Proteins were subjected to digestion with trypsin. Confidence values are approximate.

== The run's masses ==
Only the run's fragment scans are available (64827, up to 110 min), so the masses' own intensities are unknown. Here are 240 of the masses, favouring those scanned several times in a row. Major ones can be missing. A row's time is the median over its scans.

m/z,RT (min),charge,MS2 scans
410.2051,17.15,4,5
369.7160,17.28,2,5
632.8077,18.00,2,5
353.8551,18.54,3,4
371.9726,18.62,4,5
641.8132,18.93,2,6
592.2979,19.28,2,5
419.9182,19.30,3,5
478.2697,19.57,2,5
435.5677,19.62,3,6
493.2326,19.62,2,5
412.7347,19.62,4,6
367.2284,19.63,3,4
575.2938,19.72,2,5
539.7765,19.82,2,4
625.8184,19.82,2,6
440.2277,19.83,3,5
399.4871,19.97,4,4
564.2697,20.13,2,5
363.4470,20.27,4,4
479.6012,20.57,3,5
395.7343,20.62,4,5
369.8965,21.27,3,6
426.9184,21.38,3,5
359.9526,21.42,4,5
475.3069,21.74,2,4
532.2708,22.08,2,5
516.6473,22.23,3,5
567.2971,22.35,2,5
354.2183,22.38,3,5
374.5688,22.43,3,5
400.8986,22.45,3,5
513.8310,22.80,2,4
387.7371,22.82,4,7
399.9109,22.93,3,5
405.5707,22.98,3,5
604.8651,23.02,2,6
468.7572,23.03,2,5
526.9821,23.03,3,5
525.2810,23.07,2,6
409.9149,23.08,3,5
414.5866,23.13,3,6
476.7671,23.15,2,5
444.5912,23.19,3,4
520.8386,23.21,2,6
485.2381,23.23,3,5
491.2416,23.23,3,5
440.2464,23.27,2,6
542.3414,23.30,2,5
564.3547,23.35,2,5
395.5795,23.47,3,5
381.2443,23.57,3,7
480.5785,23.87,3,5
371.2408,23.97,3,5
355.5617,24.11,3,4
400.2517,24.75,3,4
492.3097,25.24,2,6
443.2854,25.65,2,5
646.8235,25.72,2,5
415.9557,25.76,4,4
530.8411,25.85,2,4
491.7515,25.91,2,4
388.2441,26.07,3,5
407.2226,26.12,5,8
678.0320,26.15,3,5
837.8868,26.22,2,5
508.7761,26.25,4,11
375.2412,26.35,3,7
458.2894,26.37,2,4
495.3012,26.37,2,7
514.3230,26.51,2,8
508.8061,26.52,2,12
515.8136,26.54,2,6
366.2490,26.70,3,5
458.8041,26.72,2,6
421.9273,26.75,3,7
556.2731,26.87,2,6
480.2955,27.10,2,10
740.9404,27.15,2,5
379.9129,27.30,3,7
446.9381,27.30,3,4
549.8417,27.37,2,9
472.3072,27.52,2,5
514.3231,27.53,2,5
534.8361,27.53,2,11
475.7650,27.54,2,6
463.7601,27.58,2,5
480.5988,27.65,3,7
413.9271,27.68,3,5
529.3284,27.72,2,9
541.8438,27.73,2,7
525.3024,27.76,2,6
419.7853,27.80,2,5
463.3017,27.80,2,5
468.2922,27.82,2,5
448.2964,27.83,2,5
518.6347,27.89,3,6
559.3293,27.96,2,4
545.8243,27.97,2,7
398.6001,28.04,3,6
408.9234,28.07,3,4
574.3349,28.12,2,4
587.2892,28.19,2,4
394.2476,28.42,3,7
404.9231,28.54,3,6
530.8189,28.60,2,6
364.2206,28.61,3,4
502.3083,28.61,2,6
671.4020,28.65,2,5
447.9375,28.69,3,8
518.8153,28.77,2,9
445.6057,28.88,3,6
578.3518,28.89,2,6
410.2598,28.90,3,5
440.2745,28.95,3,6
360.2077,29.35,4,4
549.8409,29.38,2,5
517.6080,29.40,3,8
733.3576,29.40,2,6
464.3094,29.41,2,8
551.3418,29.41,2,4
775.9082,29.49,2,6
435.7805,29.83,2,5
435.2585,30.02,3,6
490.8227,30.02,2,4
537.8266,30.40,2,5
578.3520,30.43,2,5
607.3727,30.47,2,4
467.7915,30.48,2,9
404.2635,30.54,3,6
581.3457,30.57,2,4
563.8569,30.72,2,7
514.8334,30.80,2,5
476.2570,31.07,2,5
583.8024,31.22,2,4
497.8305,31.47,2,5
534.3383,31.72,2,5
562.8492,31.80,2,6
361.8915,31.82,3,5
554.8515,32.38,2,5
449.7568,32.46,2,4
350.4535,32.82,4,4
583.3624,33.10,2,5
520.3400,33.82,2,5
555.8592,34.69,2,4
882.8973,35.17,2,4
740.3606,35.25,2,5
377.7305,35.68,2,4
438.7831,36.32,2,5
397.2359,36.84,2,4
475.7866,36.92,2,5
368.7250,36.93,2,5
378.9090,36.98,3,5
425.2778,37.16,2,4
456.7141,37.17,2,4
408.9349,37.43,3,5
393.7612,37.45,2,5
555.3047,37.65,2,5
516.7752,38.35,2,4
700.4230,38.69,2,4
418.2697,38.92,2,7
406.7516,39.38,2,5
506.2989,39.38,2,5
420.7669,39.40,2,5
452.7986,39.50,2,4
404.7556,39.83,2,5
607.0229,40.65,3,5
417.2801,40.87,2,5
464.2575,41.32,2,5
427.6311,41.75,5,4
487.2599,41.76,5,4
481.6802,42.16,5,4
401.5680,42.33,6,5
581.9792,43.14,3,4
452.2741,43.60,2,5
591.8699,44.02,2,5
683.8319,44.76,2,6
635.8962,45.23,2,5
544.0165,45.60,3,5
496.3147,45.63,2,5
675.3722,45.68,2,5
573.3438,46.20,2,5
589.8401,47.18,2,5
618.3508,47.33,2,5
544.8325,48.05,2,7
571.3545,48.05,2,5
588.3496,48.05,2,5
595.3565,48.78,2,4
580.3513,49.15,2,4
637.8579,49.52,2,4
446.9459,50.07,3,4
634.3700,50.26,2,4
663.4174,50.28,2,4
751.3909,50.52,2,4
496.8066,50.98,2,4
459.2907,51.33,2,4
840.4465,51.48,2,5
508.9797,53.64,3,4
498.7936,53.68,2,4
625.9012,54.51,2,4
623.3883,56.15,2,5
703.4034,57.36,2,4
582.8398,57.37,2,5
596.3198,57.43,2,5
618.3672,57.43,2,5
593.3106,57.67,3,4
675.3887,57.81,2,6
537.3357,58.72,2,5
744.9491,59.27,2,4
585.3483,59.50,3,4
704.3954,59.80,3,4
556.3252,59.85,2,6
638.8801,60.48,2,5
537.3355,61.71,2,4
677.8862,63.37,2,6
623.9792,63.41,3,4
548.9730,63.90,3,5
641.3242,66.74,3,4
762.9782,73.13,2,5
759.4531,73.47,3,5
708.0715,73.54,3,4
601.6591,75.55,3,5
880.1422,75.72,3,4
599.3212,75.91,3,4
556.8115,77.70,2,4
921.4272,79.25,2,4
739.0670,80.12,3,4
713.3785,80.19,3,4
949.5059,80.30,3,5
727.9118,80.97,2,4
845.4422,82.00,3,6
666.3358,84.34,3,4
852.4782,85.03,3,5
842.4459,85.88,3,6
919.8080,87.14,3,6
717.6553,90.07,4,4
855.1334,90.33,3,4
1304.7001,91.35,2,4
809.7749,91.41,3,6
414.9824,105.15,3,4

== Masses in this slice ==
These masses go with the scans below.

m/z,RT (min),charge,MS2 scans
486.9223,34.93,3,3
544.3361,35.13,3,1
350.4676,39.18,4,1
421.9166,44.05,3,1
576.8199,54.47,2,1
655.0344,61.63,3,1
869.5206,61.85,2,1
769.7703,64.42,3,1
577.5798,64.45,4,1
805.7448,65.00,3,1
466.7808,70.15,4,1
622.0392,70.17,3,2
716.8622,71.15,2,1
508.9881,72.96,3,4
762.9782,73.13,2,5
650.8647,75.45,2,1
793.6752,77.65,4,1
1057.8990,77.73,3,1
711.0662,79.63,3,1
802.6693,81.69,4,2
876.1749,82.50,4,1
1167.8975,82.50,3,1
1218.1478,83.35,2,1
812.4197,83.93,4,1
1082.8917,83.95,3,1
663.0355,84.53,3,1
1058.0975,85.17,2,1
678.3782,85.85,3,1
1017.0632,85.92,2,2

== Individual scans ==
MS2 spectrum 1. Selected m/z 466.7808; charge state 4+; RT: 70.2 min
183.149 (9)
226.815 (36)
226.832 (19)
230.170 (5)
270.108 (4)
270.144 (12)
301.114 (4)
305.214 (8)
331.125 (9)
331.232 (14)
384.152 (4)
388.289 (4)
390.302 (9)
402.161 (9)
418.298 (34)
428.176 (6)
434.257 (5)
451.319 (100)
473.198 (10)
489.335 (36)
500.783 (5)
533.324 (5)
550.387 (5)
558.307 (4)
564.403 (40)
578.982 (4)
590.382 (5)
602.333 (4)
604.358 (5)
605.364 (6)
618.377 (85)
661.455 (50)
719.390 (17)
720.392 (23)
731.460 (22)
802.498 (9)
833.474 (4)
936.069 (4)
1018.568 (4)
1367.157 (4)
Candidate: [TMTpro]-IAEIATDNAPIK[TMTpro]
Probability: 99%
Ion assignments: 451.319 [y1]; 618.377 [b3]; 661.455 [y3]; 564.403 [y2]; 489.335 [b2]; 418.298 [b1]; 731.460 [b4]; 331.232 [y3²⁺]; 331.125 [int(TDN)]; 802.498 [b5]; 390.302 [a1]; 402.161 [int(ATDN)]; 305.214 [tag ion]; 590.382 [a3]; 301.114 [int(DNA)]; 1018.568 [b7]

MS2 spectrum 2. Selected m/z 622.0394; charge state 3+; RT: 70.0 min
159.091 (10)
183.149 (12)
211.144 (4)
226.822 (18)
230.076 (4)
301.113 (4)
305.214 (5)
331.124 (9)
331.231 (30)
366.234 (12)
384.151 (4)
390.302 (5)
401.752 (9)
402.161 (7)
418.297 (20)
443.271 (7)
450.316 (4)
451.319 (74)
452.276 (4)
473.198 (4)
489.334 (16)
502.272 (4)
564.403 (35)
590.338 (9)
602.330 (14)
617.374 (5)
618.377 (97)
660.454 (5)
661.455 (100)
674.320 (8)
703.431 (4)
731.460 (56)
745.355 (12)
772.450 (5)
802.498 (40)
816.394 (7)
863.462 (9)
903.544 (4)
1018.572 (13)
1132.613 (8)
The same neutral mass as scan 1, in a different charge state and at about the same time. Recurring here: scan 1's b3, b4, b5, b7, y1, y2, y3 and y3²⁺.
Candidate: [TMTpro]-IAEIATDNAPIK[TMTpro]
Probability: 99%
Ion assignments: 661.455 [y3]; 618.377 [b3]; 451.319 [y1]; 731.460 [b4]; 802.498 [b5]; 564.403 [y2]; 331.231 [y3²⁺]; 418.297 [b1]; 489.334 [b2]; 1018.572 [b7]; 183.149 [int(PI-CO)]; 331.124 [int(TDN)]; 1132.613 [b8]; 402.161 [int(ATDN)]; 390.302 [a1]; 305.214 [tag ion]; 903.544 [b6]; 301.113 [int(DNA)]; 211.144 [int(PI)]; 230.076 [int(DN)]

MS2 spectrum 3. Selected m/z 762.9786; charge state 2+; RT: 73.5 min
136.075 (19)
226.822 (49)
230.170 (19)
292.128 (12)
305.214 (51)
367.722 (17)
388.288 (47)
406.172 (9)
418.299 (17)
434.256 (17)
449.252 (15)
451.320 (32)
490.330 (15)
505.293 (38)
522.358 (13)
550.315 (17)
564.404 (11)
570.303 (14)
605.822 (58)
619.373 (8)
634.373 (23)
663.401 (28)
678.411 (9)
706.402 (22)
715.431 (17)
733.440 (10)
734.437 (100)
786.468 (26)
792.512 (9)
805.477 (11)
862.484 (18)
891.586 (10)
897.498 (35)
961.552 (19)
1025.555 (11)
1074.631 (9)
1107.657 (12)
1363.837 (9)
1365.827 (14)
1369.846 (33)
Candidate: [TMTpro]-ITDVEVLK[TMTpro]
Probability: 99%
Ion assignments: 305.214 [tag ion]; 451.320 [y1]; 634.373 [b3]; 961.552 [b6]; 862.484 [b5]; 418.299 [b1]; 715.431 [b4-H2O]; 1107.657 [y7]; 564.404 [y2]; 733.440 [b4]; 891.586 [y5]; 792.512 [y4]; 1074.631 [b7]

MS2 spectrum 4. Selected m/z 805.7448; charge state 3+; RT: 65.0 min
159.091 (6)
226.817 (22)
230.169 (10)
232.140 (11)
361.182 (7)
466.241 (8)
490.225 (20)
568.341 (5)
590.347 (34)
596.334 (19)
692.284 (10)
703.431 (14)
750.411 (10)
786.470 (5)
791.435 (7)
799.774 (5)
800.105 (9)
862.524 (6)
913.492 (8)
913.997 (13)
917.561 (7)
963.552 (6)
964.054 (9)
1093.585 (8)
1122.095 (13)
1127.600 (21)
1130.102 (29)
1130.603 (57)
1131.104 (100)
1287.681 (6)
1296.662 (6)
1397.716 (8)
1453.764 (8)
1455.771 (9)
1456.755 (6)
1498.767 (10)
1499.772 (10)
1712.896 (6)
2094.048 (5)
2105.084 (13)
Candidate: [TMTpro]-GAYPGWQPDANSPVM[Oxidation]HLVR
Probability: 60%
Ion assignments: 596.334 [b3]; 750.411 [b5]; 1287.681 [y12-CH4SO]; 159.091 [W immonium]; 568.341 [a3]
Probably mixed in: [TMTpro]-GLDITITTTAK[TMTpro]SDEEGR [z=3] - 232.140 [y2]; 361.182 [y3]; 490.225 [y4]; 590.347 [b3]; 692.284 [y6]; 703.431 [b4]; 917.561 [b6]; 1397.716 [y10]; 1498.767 [y11]; 1712.896 [y13]

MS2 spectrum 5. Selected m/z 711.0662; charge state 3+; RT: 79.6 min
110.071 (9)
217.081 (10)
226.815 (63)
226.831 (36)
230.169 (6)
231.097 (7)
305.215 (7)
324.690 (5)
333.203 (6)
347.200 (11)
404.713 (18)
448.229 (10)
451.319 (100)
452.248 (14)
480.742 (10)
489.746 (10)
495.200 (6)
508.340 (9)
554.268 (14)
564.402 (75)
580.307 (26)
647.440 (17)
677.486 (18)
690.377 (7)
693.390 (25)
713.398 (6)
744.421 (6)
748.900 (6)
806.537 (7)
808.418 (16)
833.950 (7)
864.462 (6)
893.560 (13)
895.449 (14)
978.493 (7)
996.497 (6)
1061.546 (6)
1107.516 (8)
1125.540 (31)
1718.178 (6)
Candidate: [TMTpro]-M[Oxidation]QLN[Deamidated]STEISELIK[TMTpro]
Probability: 99%
Ion assignments: 451.319 [y1]; 564.402 [y2]; 1125.540 [b7]; 580.307 [b2]; 693.390 [b3]; 677.486 [y3]; 808.418 [b4]; 895.449 [b5]; 452.248 [b1]; 893.560 [y5]; 217.081 [int(SE)]; 305.215 [tag ion]; 231.097 [int(TE)]; 978.493 [b6-H2O]; 996.497 [b6]; 744.421 [b4-CH4SO]; 1061.546 [b7-CH4SO]

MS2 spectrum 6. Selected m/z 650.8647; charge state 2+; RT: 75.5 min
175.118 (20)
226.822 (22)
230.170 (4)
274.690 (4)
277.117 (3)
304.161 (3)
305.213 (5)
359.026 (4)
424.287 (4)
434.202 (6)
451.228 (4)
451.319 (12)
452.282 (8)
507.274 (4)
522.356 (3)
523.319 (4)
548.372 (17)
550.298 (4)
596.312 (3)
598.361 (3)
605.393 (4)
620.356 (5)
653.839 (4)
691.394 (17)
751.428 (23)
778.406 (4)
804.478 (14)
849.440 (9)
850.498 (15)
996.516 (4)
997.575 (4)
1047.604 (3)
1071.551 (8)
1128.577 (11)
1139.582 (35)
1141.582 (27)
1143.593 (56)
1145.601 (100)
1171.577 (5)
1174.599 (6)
Candidate: [TMTpro]-FAEVVFER
Probability: 99%
Ion assignments: 751.428 [b4]; 175.118 [y1]; 850.498 [b5]; 849.440 [y7]; 452.282 [b1]; 434.202 [y3-NH3]; 305.213 [tag ion]; 778.406 [y6]; 523.319 [b2]; 550.298 [y4]; 424.287 [a1]; 451.228 [y3]; 304.161 [y2]

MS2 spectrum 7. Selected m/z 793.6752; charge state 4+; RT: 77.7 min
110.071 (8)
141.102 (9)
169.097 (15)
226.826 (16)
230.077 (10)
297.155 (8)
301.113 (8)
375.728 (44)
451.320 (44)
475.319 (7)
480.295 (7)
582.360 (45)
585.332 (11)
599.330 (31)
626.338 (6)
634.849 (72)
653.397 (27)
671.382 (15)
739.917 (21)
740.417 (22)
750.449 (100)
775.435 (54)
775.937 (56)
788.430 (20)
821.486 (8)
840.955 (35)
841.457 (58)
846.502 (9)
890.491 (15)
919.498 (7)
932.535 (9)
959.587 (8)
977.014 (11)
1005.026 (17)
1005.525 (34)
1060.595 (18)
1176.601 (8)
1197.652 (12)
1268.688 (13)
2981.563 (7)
Candidate: [TMTpro]-AVTELNQHAPLAMVGDGINDAPAMK[TMTpro]
Probability: 99%
Ion assignments: 750.449 [y4]; 634.849 [b9²⁺]; 841.457 [b13²⁺ isotope]; 775.937 [b12²⁺ isotope]; 775.435 [b12²⁺]; 582.360 [y2]; 375.728 [y4²⁺]; 451.320 [y1]; 840.955 [b13²⁺]; 1005.525 [b17²⁺ isotope]; 599.330 [b8²⁺]; 653.397 [y3]; 740.417 [b11²⁺ isotope]; 739.917 [b11²⁺]; 1060.595 [b7]; 1005.026 [b17²⁺]; 890.491 [b14²⁺]; 169.097 [int(AP)]; 1268.688 [b9]; 1197.652 [b8]; 230.077 [int(ND)]; 932.535 [b6]; 141.102 [int(AP-CO)]; 301.113 [int(NDA)]; 821.486 [y5]; 110.071 [H immonium]; 475.319 [b2]; 626.338 [b9-NH3²⁺]

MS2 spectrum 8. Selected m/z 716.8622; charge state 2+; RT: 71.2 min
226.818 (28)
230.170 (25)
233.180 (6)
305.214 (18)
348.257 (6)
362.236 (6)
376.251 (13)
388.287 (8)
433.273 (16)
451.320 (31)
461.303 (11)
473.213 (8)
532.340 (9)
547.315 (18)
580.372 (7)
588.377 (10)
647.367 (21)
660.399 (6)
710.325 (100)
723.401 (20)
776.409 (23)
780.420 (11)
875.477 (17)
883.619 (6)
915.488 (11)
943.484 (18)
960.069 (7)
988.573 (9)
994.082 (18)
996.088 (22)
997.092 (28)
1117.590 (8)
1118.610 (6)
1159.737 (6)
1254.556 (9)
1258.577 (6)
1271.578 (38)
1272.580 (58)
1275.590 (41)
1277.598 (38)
Candidate: [TMTpro]-GVFDGYWER
Probability: 99%
Ion assignments: 710.325 [y5]; 723.401 [b4]; 943.484 [b6]; 305.214 [tag ion]; 915.488 [a6]; 780.420 [b5]; 461.303 [b2]; 473.213 [y3-NH3]; 580.372 [a3]; 362.236 [b1]
Probably mixed in: [TMTpro]-AGVDEVIEFK[TMTpro]K[TMTpro] [z=3] - 433.273 [b2]; 451.320 [y1]; 532.340 [b3]; 647.367 [b4]; 776.409 [b5]; 875.477 [b6]; 883.619 [y2]; 1159.737 [y4]

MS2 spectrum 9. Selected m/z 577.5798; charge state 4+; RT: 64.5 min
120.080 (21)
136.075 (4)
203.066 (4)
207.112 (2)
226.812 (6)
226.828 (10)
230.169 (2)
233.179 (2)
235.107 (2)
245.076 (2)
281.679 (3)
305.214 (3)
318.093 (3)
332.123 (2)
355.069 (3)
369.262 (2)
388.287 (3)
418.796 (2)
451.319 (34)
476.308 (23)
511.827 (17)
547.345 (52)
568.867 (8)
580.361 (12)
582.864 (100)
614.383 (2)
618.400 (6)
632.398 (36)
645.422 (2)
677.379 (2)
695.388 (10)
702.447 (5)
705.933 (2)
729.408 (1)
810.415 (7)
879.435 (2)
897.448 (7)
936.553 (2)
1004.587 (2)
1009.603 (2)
Candidate: [TMTpro]-K[TMTpro]VDAAAVFSDDEK[TMTpro]
Probability: 99%
Ion assignments: 582.864 [b6²⁺]; 547.345 [b5²⁺]; 632.398 [b7²⁺]; 451.319 [y1]; 476.308 [b3²⁺]; 120.080 [F immonium]; 511.827 [b4²⁺]; 580.361 [y2]; 695.388 [y3]; 810.415 [y4]; 897.448 [y5]; 203.066 [int(SD)]; 281.679 [y2-H2O²⁺]; 305.214 [tag ion]; 318.093 [int(SDD)]; 369.262 [b1²⁺]; 418.796 [b2²⁺]; 235.107 [int(FS)]; 705.933 [b8²⁺]; 207.112 [int(FS-CO)]; 677.379 [y3-H2O]; 879.435 [y5-H2O]; 245.076 [int(DE)]

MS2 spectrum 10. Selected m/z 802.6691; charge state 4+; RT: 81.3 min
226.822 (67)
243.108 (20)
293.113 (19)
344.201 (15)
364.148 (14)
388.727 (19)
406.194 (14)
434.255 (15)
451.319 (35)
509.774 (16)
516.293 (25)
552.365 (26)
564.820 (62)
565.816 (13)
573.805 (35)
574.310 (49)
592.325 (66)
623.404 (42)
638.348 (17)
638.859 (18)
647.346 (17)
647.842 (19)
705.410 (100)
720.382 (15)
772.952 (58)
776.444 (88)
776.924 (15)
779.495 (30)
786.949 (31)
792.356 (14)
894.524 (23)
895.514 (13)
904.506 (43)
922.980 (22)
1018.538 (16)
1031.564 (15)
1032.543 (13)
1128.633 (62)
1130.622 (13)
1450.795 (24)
Candidate: [TMTpro]-EGTLAQNQFAYELYFPHN[Deamidated]GVATK[TMTpro]
Probability: 99%
Ion assignments: 705.410 [b4]; 776.444 [b5]; 592.325 [b3]; 1128.633 [y8]; 564.820 [y8²⁺]; 574.310 [b3-H2O]; 904.506 [b6]; 623.404 [y3]; 451.319 [y1]; 779.495 [y5]; 552.365 [y2]; 516.293 [y7²⁺]; 894.524 [y6]; 243.108 [int(QN)]; 293.113 [int(YE)]; 638.348 [y9²⁺]; 1018.538 [b7]; 1031.564 [y7]; 434.255 [b1]; 364.148 [int(AYE)]; 406.194 [int(YEL)]

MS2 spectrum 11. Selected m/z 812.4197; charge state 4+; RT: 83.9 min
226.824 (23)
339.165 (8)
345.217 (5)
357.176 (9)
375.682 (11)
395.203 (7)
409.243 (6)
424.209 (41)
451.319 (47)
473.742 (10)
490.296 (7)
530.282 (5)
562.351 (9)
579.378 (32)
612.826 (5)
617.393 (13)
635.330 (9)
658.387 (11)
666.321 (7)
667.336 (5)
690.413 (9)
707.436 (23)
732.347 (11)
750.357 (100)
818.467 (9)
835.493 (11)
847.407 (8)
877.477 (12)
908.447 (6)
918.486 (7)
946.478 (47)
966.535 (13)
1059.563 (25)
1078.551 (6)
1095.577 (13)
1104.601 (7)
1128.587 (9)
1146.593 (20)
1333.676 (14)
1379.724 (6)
Candidate: [TMTpro]-SENDPVLSPTASFFAGNIEMQQQK[TMTpro]
Probability: 99%
Ion assignments: 750.357 [b4]; 451.319 [y1]; 946.478 [b6]; 579.378 [y2]; 1059.563 [b7]; 707.436 [y3]; 1146.593 [b8]; 1095.577 [y6]; 966.535 [y5]; 835.493 [y4]; 732.347 [b4-H2O]; 818.467 [y4-NH3]; 1128.587 [b8-H2O]; 690.413 [y3-NH3]; 357.176 [int(NIE)]; 635.330 [b3]; 562.351 [y2-NH3]; 847.407 [b5]; 339.165 [int(NIE-H2O)]; 918.486 [a6]; 1379.724 [y9]; 1078.551 [y6-NH3]
Probably mixed in: [TMTpro]-LAQMEINPGGTLELGVDYGR [z=3] - 395.203 [y3]; 617.393 [b3]; 666.321 [y6]; 877.477 [b5]; 908.447 [y8]; 1104.601 [b7]; 1333.676 [y13]

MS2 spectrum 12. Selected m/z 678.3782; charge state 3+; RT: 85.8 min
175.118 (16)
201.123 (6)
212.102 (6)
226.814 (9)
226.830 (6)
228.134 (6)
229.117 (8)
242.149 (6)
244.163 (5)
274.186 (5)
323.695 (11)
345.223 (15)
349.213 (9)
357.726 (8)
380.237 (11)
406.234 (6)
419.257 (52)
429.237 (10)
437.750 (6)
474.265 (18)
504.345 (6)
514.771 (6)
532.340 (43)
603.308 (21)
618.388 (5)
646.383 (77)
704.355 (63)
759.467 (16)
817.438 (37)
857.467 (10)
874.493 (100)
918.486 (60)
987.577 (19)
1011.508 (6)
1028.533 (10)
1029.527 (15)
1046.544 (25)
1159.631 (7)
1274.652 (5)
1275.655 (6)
Candidate: [TMTpro]-NLNLDLQTLTEEAVR
Probability: 99%
Ion assignments: 874.493 [b5]; 646.383 [b3]; 704.355 [y6]; 918.486 [y8]; 419.257 [b1]; 532.340 [b2]; 817.438 [y7]; 1046.544 [y9]; 603.308 [y5]; 987.577 [b6]; 474.265 [y4]; 175.118 [y1]; 759.467 [b4]; 345.223 [y3]; 1029.527 [y9-NH3]; 1028.533 [y9-H2O]; 857.467 [b5-NH3]; 229.117 [int(LD)]; 1159.631 [y10]; 504.345 [a2]; 514.771 [y9-H2O²⁺]; 242.149 [int(LQ)]; 201.123 [int(LD-CO)]; 228.134 [int(LN)]; 1275.655 [y11 isotope]; 1274.652 [y11]; 618.388 [a3]; 274.186 [y2]

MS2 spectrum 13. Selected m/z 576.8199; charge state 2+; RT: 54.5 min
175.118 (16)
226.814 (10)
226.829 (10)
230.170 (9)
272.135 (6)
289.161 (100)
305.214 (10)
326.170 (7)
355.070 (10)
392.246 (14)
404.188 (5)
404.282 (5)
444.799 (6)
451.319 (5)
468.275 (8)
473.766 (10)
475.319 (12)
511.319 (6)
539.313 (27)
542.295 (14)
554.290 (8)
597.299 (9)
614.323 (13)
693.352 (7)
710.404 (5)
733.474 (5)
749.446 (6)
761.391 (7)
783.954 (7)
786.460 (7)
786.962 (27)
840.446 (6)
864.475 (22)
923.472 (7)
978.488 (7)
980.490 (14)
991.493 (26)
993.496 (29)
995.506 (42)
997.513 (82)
Candidate: [TMTpro]-SFPLDGGR
Probability: 98%
Ion assignments: 289.161 [y3]; 539.313 [b2]; 864.475 [b5]; 175.118 [y1]; 392.246 [b1]; 614.323 [y6]; 305.214 [tag ion]; 597.299 [y6-NH3]; 761.391 [y7]; 326.170 [int(PLD)]; 511.319 [a2]; 272.135 [y3-NH3]; 749.446 [b4]; 404.188 [y4]

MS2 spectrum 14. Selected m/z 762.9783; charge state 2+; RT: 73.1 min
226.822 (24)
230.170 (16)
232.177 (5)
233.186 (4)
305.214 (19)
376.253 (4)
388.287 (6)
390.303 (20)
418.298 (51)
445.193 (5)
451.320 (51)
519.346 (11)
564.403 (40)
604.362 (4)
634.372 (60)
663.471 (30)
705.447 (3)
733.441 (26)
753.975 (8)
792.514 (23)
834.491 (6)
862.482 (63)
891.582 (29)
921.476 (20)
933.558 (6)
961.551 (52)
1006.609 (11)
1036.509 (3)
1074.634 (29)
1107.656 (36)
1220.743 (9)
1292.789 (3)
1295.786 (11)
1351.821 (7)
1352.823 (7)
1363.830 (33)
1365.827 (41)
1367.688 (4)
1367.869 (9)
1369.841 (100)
Same precursor as scan 3 and at about the same time. Shared peaks include scan 3's b5, b6, b7, y1, y2, y4, y5 and y7.
Candidate: [TMTpro]-ITDVEVLK[TMTpro]
Probability: 99%
Ion assignments: 862.482 [b5]; 634.372 [b3]; 961.551 [b6]; 418.298 [b1]; 451.320 [y1]; 564.403 [y2]; 1107.656 [y7]; 663.471 [y3]; 891.582 [y5]; 1074.634 [b7]; 733.441 [b4]; 792.514 [y4]; 390.303 [a1]; 305.214 [tag ion]; 1006.609 [y6]; 519.346 [b2]; 753.975 [prec-H2O²⁺]; 834.491 [a5]; 933.558 [a6]; 445.193 [int(TDVE)]; 705.447 [a4]

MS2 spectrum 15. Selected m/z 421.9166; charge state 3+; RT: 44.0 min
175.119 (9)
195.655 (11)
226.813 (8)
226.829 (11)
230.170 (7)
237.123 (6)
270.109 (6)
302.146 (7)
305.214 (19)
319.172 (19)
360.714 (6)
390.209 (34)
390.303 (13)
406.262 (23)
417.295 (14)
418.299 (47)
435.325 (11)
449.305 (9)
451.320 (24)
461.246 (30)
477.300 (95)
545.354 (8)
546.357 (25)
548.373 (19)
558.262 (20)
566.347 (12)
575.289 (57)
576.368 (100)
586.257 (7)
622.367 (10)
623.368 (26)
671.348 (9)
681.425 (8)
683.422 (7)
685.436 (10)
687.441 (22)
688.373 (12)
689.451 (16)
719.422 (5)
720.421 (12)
Candidate: [TMTpro]-TAVINAASGR
Probability: 99%
Ion assignments: 576.368 [b3]; 477.300 [b2]; 575.289 [y6]; 390.209 [y4]; 461.246 [y5]; 406.262 [b1]; 558.262 [y6-NH3]; 548.373 [a3]; 319.172 [y3]; 305.214 [tag ion]; 689.451 [b4]; 688.373 [y7]; 449.305 [a2]; 175.119 [y1]; 671.348 [y7-NH3]; 302.146 [y3-NH3]

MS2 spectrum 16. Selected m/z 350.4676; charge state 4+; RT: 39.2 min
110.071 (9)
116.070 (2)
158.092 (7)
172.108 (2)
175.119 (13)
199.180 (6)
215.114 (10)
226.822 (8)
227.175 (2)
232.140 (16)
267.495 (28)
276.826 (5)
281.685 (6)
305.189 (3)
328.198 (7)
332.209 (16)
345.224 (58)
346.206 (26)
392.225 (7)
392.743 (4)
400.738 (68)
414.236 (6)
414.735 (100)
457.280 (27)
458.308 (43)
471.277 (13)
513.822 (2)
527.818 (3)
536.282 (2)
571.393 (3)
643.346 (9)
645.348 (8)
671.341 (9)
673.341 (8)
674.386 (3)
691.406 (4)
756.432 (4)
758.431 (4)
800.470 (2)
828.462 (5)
Candidate: [TMTpro]-TREHILLGR
Probability: 99%
Ion assignments: 414.735 [b4²⁺]; 345.224 [y3]; 458.308 [y4]; 346.206 [b3²⁺]; 232.140 [y2]; 175.119 [y1]; 471.277 [b5²⁺]; 215.114 [y2-NH3]; 110.071 [H immonium]; 158.092 [y1-NH3]; 328.198 [y3-NH3]; 281.685 [b2²⁺]; 199.180 [int(IL-CO)]; 828.462 [b4]; 276.826 [b4³⁺]; 691.406 [b3]; 571.393 [y5]; 527.818 [b6²⁺]; 227.175 [int(IL)]; 800.470 [a4]

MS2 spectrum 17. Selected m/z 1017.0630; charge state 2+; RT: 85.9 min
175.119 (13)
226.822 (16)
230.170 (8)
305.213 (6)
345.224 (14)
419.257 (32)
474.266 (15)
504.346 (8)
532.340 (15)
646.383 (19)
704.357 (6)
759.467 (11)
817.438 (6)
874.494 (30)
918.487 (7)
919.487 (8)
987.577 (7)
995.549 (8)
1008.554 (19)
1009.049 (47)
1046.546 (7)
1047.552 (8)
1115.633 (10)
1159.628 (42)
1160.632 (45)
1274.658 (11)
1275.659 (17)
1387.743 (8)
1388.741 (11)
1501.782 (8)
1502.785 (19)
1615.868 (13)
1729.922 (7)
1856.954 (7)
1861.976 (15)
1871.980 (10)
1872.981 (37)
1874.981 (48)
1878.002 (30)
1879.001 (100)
Same neutral mass as scan 12, in a different charge state and at about the same time. The peaks in common include scan 12's y3, y4, y6, y7, y8, y9, y10 and y11.
Candidate: [TMTpro]-NLNLDLQTLTEEAVR
Probability: 99%
Ion assignments: 1160.632 [y10 isotope]; 1159.628 [y10]; 419.257 [b1]; 874.494 [b5]; 1008.554 [prec-NH3²⁺]; 646.383 [b3]; 1275.659 [y11 isotope]; 474.266 [y4]; 532.340 [b2]; 345.224 [y3]; 175.119 [y1]; 1274.658 [y11]; 759.467 [b4]; 1388.741 [y12 isotope]; 1115.633 [b7]; 1501.782 [y13]; 1387.743 [y12]; 1047.552 [y9 isotope]; 504.346 [a2]; 919.487 [y8 isotope]; 987.577 [b6]; 918.487 [y8]; 1046.546 [y9]; 817.438 [y7]; 704.357 [y6]; 305.213 [tag ion]

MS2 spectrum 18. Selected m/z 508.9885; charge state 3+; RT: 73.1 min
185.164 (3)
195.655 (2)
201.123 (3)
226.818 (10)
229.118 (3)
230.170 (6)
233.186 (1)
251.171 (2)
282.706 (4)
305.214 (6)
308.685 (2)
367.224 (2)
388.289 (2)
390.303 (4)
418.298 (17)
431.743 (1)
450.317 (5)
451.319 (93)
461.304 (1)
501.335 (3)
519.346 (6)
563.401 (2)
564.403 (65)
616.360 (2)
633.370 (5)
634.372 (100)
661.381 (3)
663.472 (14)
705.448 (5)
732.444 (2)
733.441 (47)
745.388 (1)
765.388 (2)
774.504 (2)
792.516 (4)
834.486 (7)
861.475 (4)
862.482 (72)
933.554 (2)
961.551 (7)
The same neutral mass as scan 3, in a different charge state and at about the same time. Shared peaks include scan 3's b1, b3, b4, b5, b6, y1, y2 and y4.
Candidate: [TMTpro]-ITDVEVLK[TMTpro]
Probability: 99%
Ion assignments: 634.372 [b3]; 451.319 [y1]; 862.482 [b5]; 564.403 [y2]; 733.441 [b4]; 418.298 [b1]; 663.472 [y3]; 961.551 [b6]; 834.486 [a5]; 519.346 [b2]; 305.214 [tag ion]; 705.448 [a4]; 282.706 [y2²⁺]; 390.303 [a1]; 792.516 [y4]; 229.118 [int(VE)]; 501.335 [b2-H2O]; 201.123 [int(VE-CO)]; 616.360 [b3-H2O]; 774.504 [y4-H2O]; 933.554 [a6]

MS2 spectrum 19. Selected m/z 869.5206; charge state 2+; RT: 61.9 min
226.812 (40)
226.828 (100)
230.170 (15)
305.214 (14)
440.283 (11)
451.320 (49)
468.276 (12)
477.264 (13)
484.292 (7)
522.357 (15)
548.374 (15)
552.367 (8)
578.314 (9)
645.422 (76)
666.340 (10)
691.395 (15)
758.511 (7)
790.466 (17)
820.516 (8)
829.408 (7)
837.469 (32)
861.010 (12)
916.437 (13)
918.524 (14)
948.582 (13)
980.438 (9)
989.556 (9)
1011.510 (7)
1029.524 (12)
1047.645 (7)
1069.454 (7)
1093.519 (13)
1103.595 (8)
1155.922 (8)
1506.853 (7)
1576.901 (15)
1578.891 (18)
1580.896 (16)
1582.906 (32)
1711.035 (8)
Candidate: [TMTpro]-GDTLVQANLAK[TMTpro]
Probability: 99%
Ion assignments: 451.320 [y1]; 790.466 [b5]; 691.395 [b4]; 522.357 [y2]; 918.524 [b6]; 305.214 [tag ion]; 948.582 [y6]; 477.264 [b2]; 861.010 [prec-NH3²⁺]; 989.556 [b7]; 578.314 [b3]; 820.516 [y5]; 1103.595 [b8]; 1047.645 [y7]

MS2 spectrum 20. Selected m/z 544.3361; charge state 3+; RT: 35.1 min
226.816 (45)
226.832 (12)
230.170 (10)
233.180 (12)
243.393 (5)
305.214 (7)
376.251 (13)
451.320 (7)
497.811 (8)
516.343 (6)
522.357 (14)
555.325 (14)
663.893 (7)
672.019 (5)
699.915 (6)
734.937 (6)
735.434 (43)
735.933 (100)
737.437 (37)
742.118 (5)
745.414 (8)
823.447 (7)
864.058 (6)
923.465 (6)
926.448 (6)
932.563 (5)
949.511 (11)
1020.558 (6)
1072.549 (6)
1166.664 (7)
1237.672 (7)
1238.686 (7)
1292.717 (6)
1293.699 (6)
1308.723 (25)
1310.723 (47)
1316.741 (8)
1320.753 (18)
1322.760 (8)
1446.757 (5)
Candidate: [TMTpro]-AK[TMTpro]GEDAK[TMTpro]
Probability: 90%
Ion assignments: 555.325 [b5²⁺]; 522.357 [y2]; 376.251 [b1]; 497.811 [b4²⁺]; 451.320 [y1]; 823.447 [y5]; 305.214 [tag ion]

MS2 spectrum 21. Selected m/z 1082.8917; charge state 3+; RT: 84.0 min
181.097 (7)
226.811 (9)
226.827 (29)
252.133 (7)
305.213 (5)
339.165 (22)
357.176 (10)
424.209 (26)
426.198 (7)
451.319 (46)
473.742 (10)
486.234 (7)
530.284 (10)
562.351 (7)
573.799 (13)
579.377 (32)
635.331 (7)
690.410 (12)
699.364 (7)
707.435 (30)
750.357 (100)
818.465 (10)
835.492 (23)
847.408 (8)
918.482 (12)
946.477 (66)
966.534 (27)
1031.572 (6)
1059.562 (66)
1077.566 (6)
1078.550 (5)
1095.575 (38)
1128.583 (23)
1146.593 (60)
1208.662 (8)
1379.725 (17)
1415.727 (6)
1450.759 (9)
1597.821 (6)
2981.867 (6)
Same neutral mass as scan 11, at another charge and at about the same time. The peaks in common include scan 11's b8, y1, y2, y3, y4, y5, y6 and y9.
Candidate: [TMTpro]-SENDPVLSPTASFFAGNIEMQQQK[TMTpro]
Probability: 99%
Ion assignments: 750.357 [b4]; 1059.562 [b7]; 946.477 [b6]; 1146.593 [b8]; 451.319 [y1]; 1095.575 [y6]; 579.377 [y2]; 707.435 [y3]; 966.534 [y5]; 835.492 [y4]; 1128.583 [b8-H2O]; 339.165 [int(NIE-H2O)]; 1379.725 [y9]; 690.410 [y3-NH3]; 918.482 [a6]; 818.465 [y4-NH3]; 357.176 [int(NIE)]; 1450.759 [y10]; 1208.662 [y7]; 847.408 [b5]; 562.351 [y2-NH3]; 635.331 [b3]; 426.198 [int(NDPV)]; 1597.821 [y11]; 1031.572 [a7]; 1077.566 [y6-H2O]; 1415.727 [b11]; 305.213 [tag ion]; 1078.550 [y6-NH3]

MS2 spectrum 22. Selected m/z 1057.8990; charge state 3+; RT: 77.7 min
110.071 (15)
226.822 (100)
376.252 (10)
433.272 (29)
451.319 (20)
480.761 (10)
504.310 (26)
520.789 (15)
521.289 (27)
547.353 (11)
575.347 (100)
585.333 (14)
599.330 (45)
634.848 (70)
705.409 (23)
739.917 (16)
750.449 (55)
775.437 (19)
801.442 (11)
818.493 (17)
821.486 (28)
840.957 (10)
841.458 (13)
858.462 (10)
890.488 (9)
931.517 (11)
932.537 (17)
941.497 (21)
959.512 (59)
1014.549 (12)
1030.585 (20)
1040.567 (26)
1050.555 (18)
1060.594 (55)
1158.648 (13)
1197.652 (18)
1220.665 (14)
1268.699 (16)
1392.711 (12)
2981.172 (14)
The same neutral mass as scan 7, at another charge and at about the same time. Recurring here: scan 7's b9²⁺, b11²⁺, b12²⁺, b13²⁺, b14²⁺, y1, y4 and y5.
Candidate: [TMTpro]-AVTELNQHAPLAMVGDGINDAPAMK[TMTpro]
Probability: 99%
Ion assignments: 634.848 [b9²⁺]; 750.449 [y4]; 1060.594 [b7]; 599.330 [b8²⁺]; 821.486 [y5]; 705.409 [b4]; 451.319 [y1]; 775.437 [b12²⁺]; 1197.652 [b8]; 1050.555 [y7]; 818.493 [b5]; 932.537 [b6]; 1268.699 [b9]; 739.917 [b11²⁺]; 110.071 [H immonium]; 1220.665 [y9]; 841.458 [b13²⁺ isotope]; 1392.711 [y11]; 376.252 [b1]; 840.957 [b13²⁺]; 890.488 [b14²⁺]

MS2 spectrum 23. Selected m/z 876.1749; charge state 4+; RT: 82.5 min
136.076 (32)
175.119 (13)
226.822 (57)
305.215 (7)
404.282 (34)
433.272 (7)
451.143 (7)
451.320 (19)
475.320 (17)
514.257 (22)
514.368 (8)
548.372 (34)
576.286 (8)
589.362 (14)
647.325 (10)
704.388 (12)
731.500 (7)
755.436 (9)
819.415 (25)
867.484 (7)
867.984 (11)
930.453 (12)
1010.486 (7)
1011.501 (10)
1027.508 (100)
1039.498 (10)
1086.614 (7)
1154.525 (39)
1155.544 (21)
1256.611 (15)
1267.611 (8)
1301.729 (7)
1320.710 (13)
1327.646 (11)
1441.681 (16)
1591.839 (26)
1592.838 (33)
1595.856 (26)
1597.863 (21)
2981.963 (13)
Candidate: [TMTpro]-VANDDGYDLGQGAGFYLNATQPPWATHYR
Probability: 99%
Ion assignments: 1027.508 [y8]; 1154.525 [b8]; 404.282 [b1]; 136.076 [Y immonium]; 819.415 [b5]; 514.257 [y8²⁺]; 475.320 [b2]; 1441.681 [y12]; 1256.611 [y10]; 589.362 [b3]; 175.119 [y1]; 704.388 [b4]; 930.453 [y7]; 1327.646 [y11]; 647.325 [y5]; 1039.498 [b7]; 1011.501 [a7]; 1267.611 [b9]; 576.286 [y4]; 1010.486 [y8-NH3]; 451.143 [int(DDGY)]; 305.215 [tag ion]

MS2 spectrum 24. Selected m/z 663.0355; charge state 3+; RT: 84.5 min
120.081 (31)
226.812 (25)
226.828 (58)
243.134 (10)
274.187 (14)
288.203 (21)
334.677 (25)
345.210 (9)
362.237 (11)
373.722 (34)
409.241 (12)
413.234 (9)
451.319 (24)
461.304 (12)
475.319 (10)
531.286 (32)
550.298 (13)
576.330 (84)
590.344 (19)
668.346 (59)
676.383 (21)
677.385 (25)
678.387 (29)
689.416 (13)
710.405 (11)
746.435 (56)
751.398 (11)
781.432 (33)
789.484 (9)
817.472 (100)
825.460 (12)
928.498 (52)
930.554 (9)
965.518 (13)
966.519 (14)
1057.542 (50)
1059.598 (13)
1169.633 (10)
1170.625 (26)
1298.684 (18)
Candidate: [TMTpro]-GVDIGAIEFIHNELR
Probability: 99%
Ion assignments: 817.472 [b6]; 576.330 [b3]; 668.346 [y5]; 746.435 [b5]; 928.498 [y7]; 1057.542 [y8]; 781.432 [y6]; 531.286 [y4]; 120.081 [F immonium]; 1170.625 [y9]; 334.677 [y5²⁺]; 288.203 [y2]; 1298.684 [y11]; 689.416 [b4]; 1059.598 [b8]; 461.304 [b2]; 362.237 [b1]; 243.134 [int(IE)]; 930.554 [b7]

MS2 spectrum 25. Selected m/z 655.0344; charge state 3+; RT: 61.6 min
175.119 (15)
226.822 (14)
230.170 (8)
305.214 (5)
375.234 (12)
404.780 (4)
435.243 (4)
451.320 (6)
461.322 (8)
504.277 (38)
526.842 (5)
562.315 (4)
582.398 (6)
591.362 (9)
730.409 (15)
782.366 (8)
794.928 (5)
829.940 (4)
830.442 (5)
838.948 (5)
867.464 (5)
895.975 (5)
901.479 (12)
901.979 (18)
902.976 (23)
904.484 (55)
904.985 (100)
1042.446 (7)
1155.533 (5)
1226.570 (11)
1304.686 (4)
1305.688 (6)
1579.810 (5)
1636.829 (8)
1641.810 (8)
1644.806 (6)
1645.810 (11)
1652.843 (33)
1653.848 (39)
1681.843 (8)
Candidate: [TMTpro]-K[TMTpro]NHEEEVNSLR
Probability: 90%
Ion assignments: 175.119 [y1]; 375.234 [y3]; 1226.570 [y10]; 305.214 [tag ion]; 830.442 [b9-NH3²⁺ isotope]; 794.928 [b8²⁺]; 829.940 [b9-NH3²⁺]

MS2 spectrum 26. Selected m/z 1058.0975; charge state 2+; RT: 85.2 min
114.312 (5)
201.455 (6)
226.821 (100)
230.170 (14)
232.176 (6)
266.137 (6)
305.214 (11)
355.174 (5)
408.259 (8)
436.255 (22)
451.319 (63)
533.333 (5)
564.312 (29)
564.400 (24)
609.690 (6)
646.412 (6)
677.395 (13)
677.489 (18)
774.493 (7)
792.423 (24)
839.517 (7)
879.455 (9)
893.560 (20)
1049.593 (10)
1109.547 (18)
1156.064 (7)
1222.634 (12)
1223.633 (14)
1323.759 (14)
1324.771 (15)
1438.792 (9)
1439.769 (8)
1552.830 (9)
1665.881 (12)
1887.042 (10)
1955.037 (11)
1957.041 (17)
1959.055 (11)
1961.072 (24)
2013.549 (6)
Relative to scan 5, this peptide measures about 16.00 Da lighter. The peaks in common include scan 5's y1, y2, y3 and y5. Shifted by that mass: that scan's b1 to 436.255, b2 to 564.312, b3 to 677.395, b4 to 792.423, b5 to 879.455.
Candidate: [TMTpro]-MQLN[Deamidated]STEISELIK[TMTpro]
Probability: 99%
Ion assignments: 451.319 [y1]; 564.312 [b2]; 792.423 [b4]; 564.400 [y2]; 436.255 [b1]; 893.560 [y5]; 1109.547 [b7]; 677.489 [y3]; 1324.771 [y9 isotope]; 1323.759 [y9]; 1223.633 [b8 isotope]; 677.395 [b3]; 1222.634 [b8]; 305.214 [tag ion]; 1049.593 [prec-NH3²⁺]; 879.455 [b5]; 1438.792 [y10]; 408.259 [a1]

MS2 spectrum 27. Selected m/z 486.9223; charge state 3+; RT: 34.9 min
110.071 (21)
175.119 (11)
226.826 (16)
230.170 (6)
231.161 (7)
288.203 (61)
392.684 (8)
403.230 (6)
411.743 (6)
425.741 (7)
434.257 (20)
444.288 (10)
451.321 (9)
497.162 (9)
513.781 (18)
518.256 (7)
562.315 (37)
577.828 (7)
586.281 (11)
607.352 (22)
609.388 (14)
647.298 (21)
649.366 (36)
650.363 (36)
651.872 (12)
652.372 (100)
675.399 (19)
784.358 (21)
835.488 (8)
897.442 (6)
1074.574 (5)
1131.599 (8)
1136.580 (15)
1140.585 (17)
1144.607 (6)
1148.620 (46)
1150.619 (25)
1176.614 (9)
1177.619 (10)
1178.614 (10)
Candidate: [TMTpro]-EQIHEDDIR
Probability: 99%
Ion assignments: 288.203 [y2]; 562.315 [b2]; 784.358 [y6]; 647.298 [y5]; 110.071 [H immonium]; 434.257 [b1]; 675.399 [b3]; 586.281 [b7²⁺]; 175.119 [y1]; 497.162 [int(HEDD)]; 392.684 [y6²⁺]; 518.256 [y4]; 403.230 [y3]; 897.442 [y7]

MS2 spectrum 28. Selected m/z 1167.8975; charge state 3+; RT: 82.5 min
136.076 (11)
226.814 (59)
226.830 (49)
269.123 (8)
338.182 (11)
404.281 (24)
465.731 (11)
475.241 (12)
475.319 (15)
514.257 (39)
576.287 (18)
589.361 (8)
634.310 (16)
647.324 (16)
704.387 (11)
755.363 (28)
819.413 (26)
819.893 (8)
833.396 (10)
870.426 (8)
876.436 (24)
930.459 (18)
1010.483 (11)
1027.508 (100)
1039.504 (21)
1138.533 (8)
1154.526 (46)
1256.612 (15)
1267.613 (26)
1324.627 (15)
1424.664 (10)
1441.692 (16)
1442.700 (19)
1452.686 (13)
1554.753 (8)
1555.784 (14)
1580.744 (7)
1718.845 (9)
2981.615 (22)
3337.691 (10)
Same neutral mass as scan 23, in a different charge state and at about the same time. Shared peaks include that scan's b9, y4, y5, y7, y8, y8²⁺, y10 and y12.
Candidate: [TMTpro]-VANDDGYDLGQGAGFYLNATQPPWATHYR
Probability: 99%
Ion assignments: 1027.508 [y8]; 1154.526 [b8]; 514.257 [y8²⁺]; 1267.613 [b9]; 819.413 [b5]; 876.436 [b6]; 404.281 [b1]; 1039.504 [b7]; 1442.700 [y12 isotope]; 576.287 [y4]; 930.459 [y7]; 647.324 [y5]; 1441.692 [y12]; 1324.627 [b10]; 475.319 [b2]; 1256.612 [y10]; 1452.686 [b11]; 475.241 [y3]; 338.182 [y2]; 704.387 [b4]; 465.731 [y7²⁺]; 136.076 [Y immonium]; 1010.483 [y8-NH3]; 833.396 [y6]; 1424.664 [y12-NH3]; 589.361 [b3]; 1138.533 [y9-NH3]; 1580.744 [b13]

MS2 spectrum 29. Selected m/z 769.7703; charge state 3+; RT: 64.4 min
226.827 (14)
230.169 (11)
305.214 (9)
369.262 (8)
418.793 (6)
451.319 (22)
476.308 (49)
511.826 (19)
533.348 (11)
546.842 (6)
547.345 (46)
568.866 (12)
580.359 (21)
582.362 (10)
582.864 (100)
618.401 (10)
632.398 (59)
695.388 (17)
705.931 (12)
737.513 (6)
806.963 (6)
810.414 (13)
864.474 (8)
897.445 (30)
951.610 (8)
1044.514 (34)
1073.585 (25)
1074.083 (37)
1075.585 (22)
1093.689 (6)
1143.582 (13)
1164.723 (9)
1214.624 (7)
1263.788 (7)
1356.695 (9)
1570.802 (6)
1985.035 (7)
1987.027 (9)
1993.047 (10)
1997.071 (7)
The same neutral mass as scan 9, in a different charge state and at about the same time. The peaks in common include that scan's b6²⁺, b7²⁺, b8²⁺, y1, y2, y3, y4 and y5.
Candidate: [TMTpro]-K[TMTpro]VDAAAVFSDDEK[TMTpro]
Probability: 99%
Ion assignments: 582.864 [b6²⁺]; 632.398 [b7²⁺]; 476.308 [b3²⁺]; 547.345 [b5²⁺]; 1044.514 [y6]; 897.445 [y5]; 451.319 [y1]; 580.359 [y2]; 511.826 [b4²⁺]; 695.388 [y3]; 810.414 [y4]; 1143.582 [y7]; 705.931 [b8²⁺]; 305.214 [tag ion]; 1356.695 [y10]; 1164.723 [b6]; 864.474 [b11²⁺]; 951.610 [b3]; 369.262 [b1²⁺]; 1214.624 [y8]; 1263.788 [b7]; 737.513 [b1]; 806.963 [b10²⁺]; 1093.689 [b5]; 418.793 [b2²⁺]

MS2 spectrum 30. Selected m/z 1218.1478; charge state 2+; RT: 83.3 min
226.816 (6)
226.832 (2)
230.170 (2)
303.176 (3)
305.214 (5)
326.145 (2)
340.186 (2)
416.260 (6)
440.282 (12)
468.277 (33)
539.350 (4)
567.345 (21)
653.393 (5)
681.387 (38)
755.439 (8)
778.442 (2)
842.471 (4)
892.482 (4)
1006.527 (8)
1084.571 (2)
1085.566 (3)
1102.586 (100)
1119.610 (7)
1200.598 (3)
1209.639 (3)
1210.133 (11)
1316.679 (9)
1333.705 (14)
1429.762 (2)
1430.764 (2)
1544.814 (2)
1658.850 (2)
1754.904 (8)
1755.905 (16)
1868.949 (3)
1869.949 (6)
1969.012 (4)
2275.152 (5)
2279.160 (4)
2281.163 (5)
Candidate: [TMTpro]-YVNPNNIVDPYSPLELAGR
Probability: 99%
Ion assignments: 1102.586 [y10]; 681.387 [b3]; 468.277 [b1]; 567.345 [b2]; 1755.905 [y16 isotope]; 1333.705 [b9]; 440.282 [a1]; 1316.679 [y12]; 1006.527 [b6]; 755.439 [y7]; 1754.904 [y16]; 1119.610 [b7]; 416.260 [y4]; 305.214 [tag ion]; 653.393 [a3]; 539.350 [a2]; 842.471 [y8]; 892.482 [b5]; 1085.566 [y10-NH3]; 1209.639 [prec-NH3²⁺]; 1868.949 [y17]; 303.176 [y3]; 1430.764 [b10]; 326.145 [int(NPN)]; 778.442 [b4]; 340.186 [int(PLE)]; 1429.762 [y13]; 1084.571 [y10-H2O]

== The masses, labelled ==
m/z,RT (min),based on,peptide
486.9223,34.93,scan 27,[TMTpro]-EQIHEDDIR
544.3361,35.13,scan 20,[TMTpro]-AK[TMTpro]GEDAK[TMTpro]
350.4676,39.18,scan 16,[TMTpro]-TREHILLGR
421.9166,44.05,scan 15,[TMTpro]-TAVINAASGR
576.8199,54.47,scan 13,[TMTpro]-SFPLDGGR
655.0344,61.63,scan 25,[TMTpro]-K[TMTpro]NHEEEVNSLR
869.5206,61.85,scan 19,[TMTpro]-GDTLVQANLAK[TMTpro]
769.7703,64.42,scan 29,[TMTpro]-K[TMTpro]VDAAAVFSDDEK[TMTpro]
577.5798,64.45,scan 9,[TMTpro]-K[TMTpro]VDAAAVFSDDEK[TMTpro]
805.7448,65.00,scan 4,[TMTpro]-GAYPGWQPDANSPVM[Oxidation]HLVR (uncertain)
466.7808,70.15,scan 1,[TMTpro]-IAEIATDNAPIK[TMTpro]
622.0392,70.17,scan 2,[TMTpro]-IAEIATDNAPIK[TMTpro]
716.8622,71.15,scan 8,[TMTpro]-GVFDGYWER
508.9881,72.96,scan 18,[TMTpro]-ITDVEVLK[TMTpro]
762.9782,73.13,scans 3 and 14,[TMTpro]-ITDVEVLK[TMTpro]
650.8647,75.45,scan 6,[TMTpro]-FAEVVFER
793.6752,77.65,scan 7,[TMTpro]-AVTELNQHAPLAMVGDGINDAPAMK[TMTpro]
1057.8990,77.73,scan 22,[TMTpro]-AVTELNQHAPLAMVGDGINDAPAMK[TMTpro]
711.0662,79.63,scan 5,[TMTpro]-M[Oxidation]QLN[Deamidated]STEISELIK[TMTpro]
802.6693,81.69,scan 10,[TMTpro]-EGTLAQNQFAYELYFPHN[Deamidated]GVATK[TMTpro]
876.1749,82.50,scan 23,[TMTpro]-VANDDGYDLGQGAGFYLNATQPPWATHYR
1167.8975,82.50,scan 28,[TMTpro]-VANDDGYDLGQGAGFYLNATQPPWATHYR
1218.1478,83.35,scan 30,[TMTpro]-YVNPNNIVDPYSPLELAGR
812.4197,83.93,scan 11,[TMTpro]-SENDPVLSPTASFFAGNIEMQQQK[TMTpro]
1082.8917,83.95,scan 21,[TMTpro]-SENDPVLSPTASFFAGNIEMQQQK[TMTpro]
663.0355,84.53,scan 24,[TMTpro]-GVDIGAIEFIHNELR
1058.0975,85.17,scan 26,[TMTpro]-MQLN[Deamidated]STEISELIK[TMTpro]
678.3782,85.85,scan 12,[TMTpro]-NLNLDLQTLTEEAVR
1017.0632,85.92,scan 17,[TMTpro]-NLNLDLQTLTEEAVR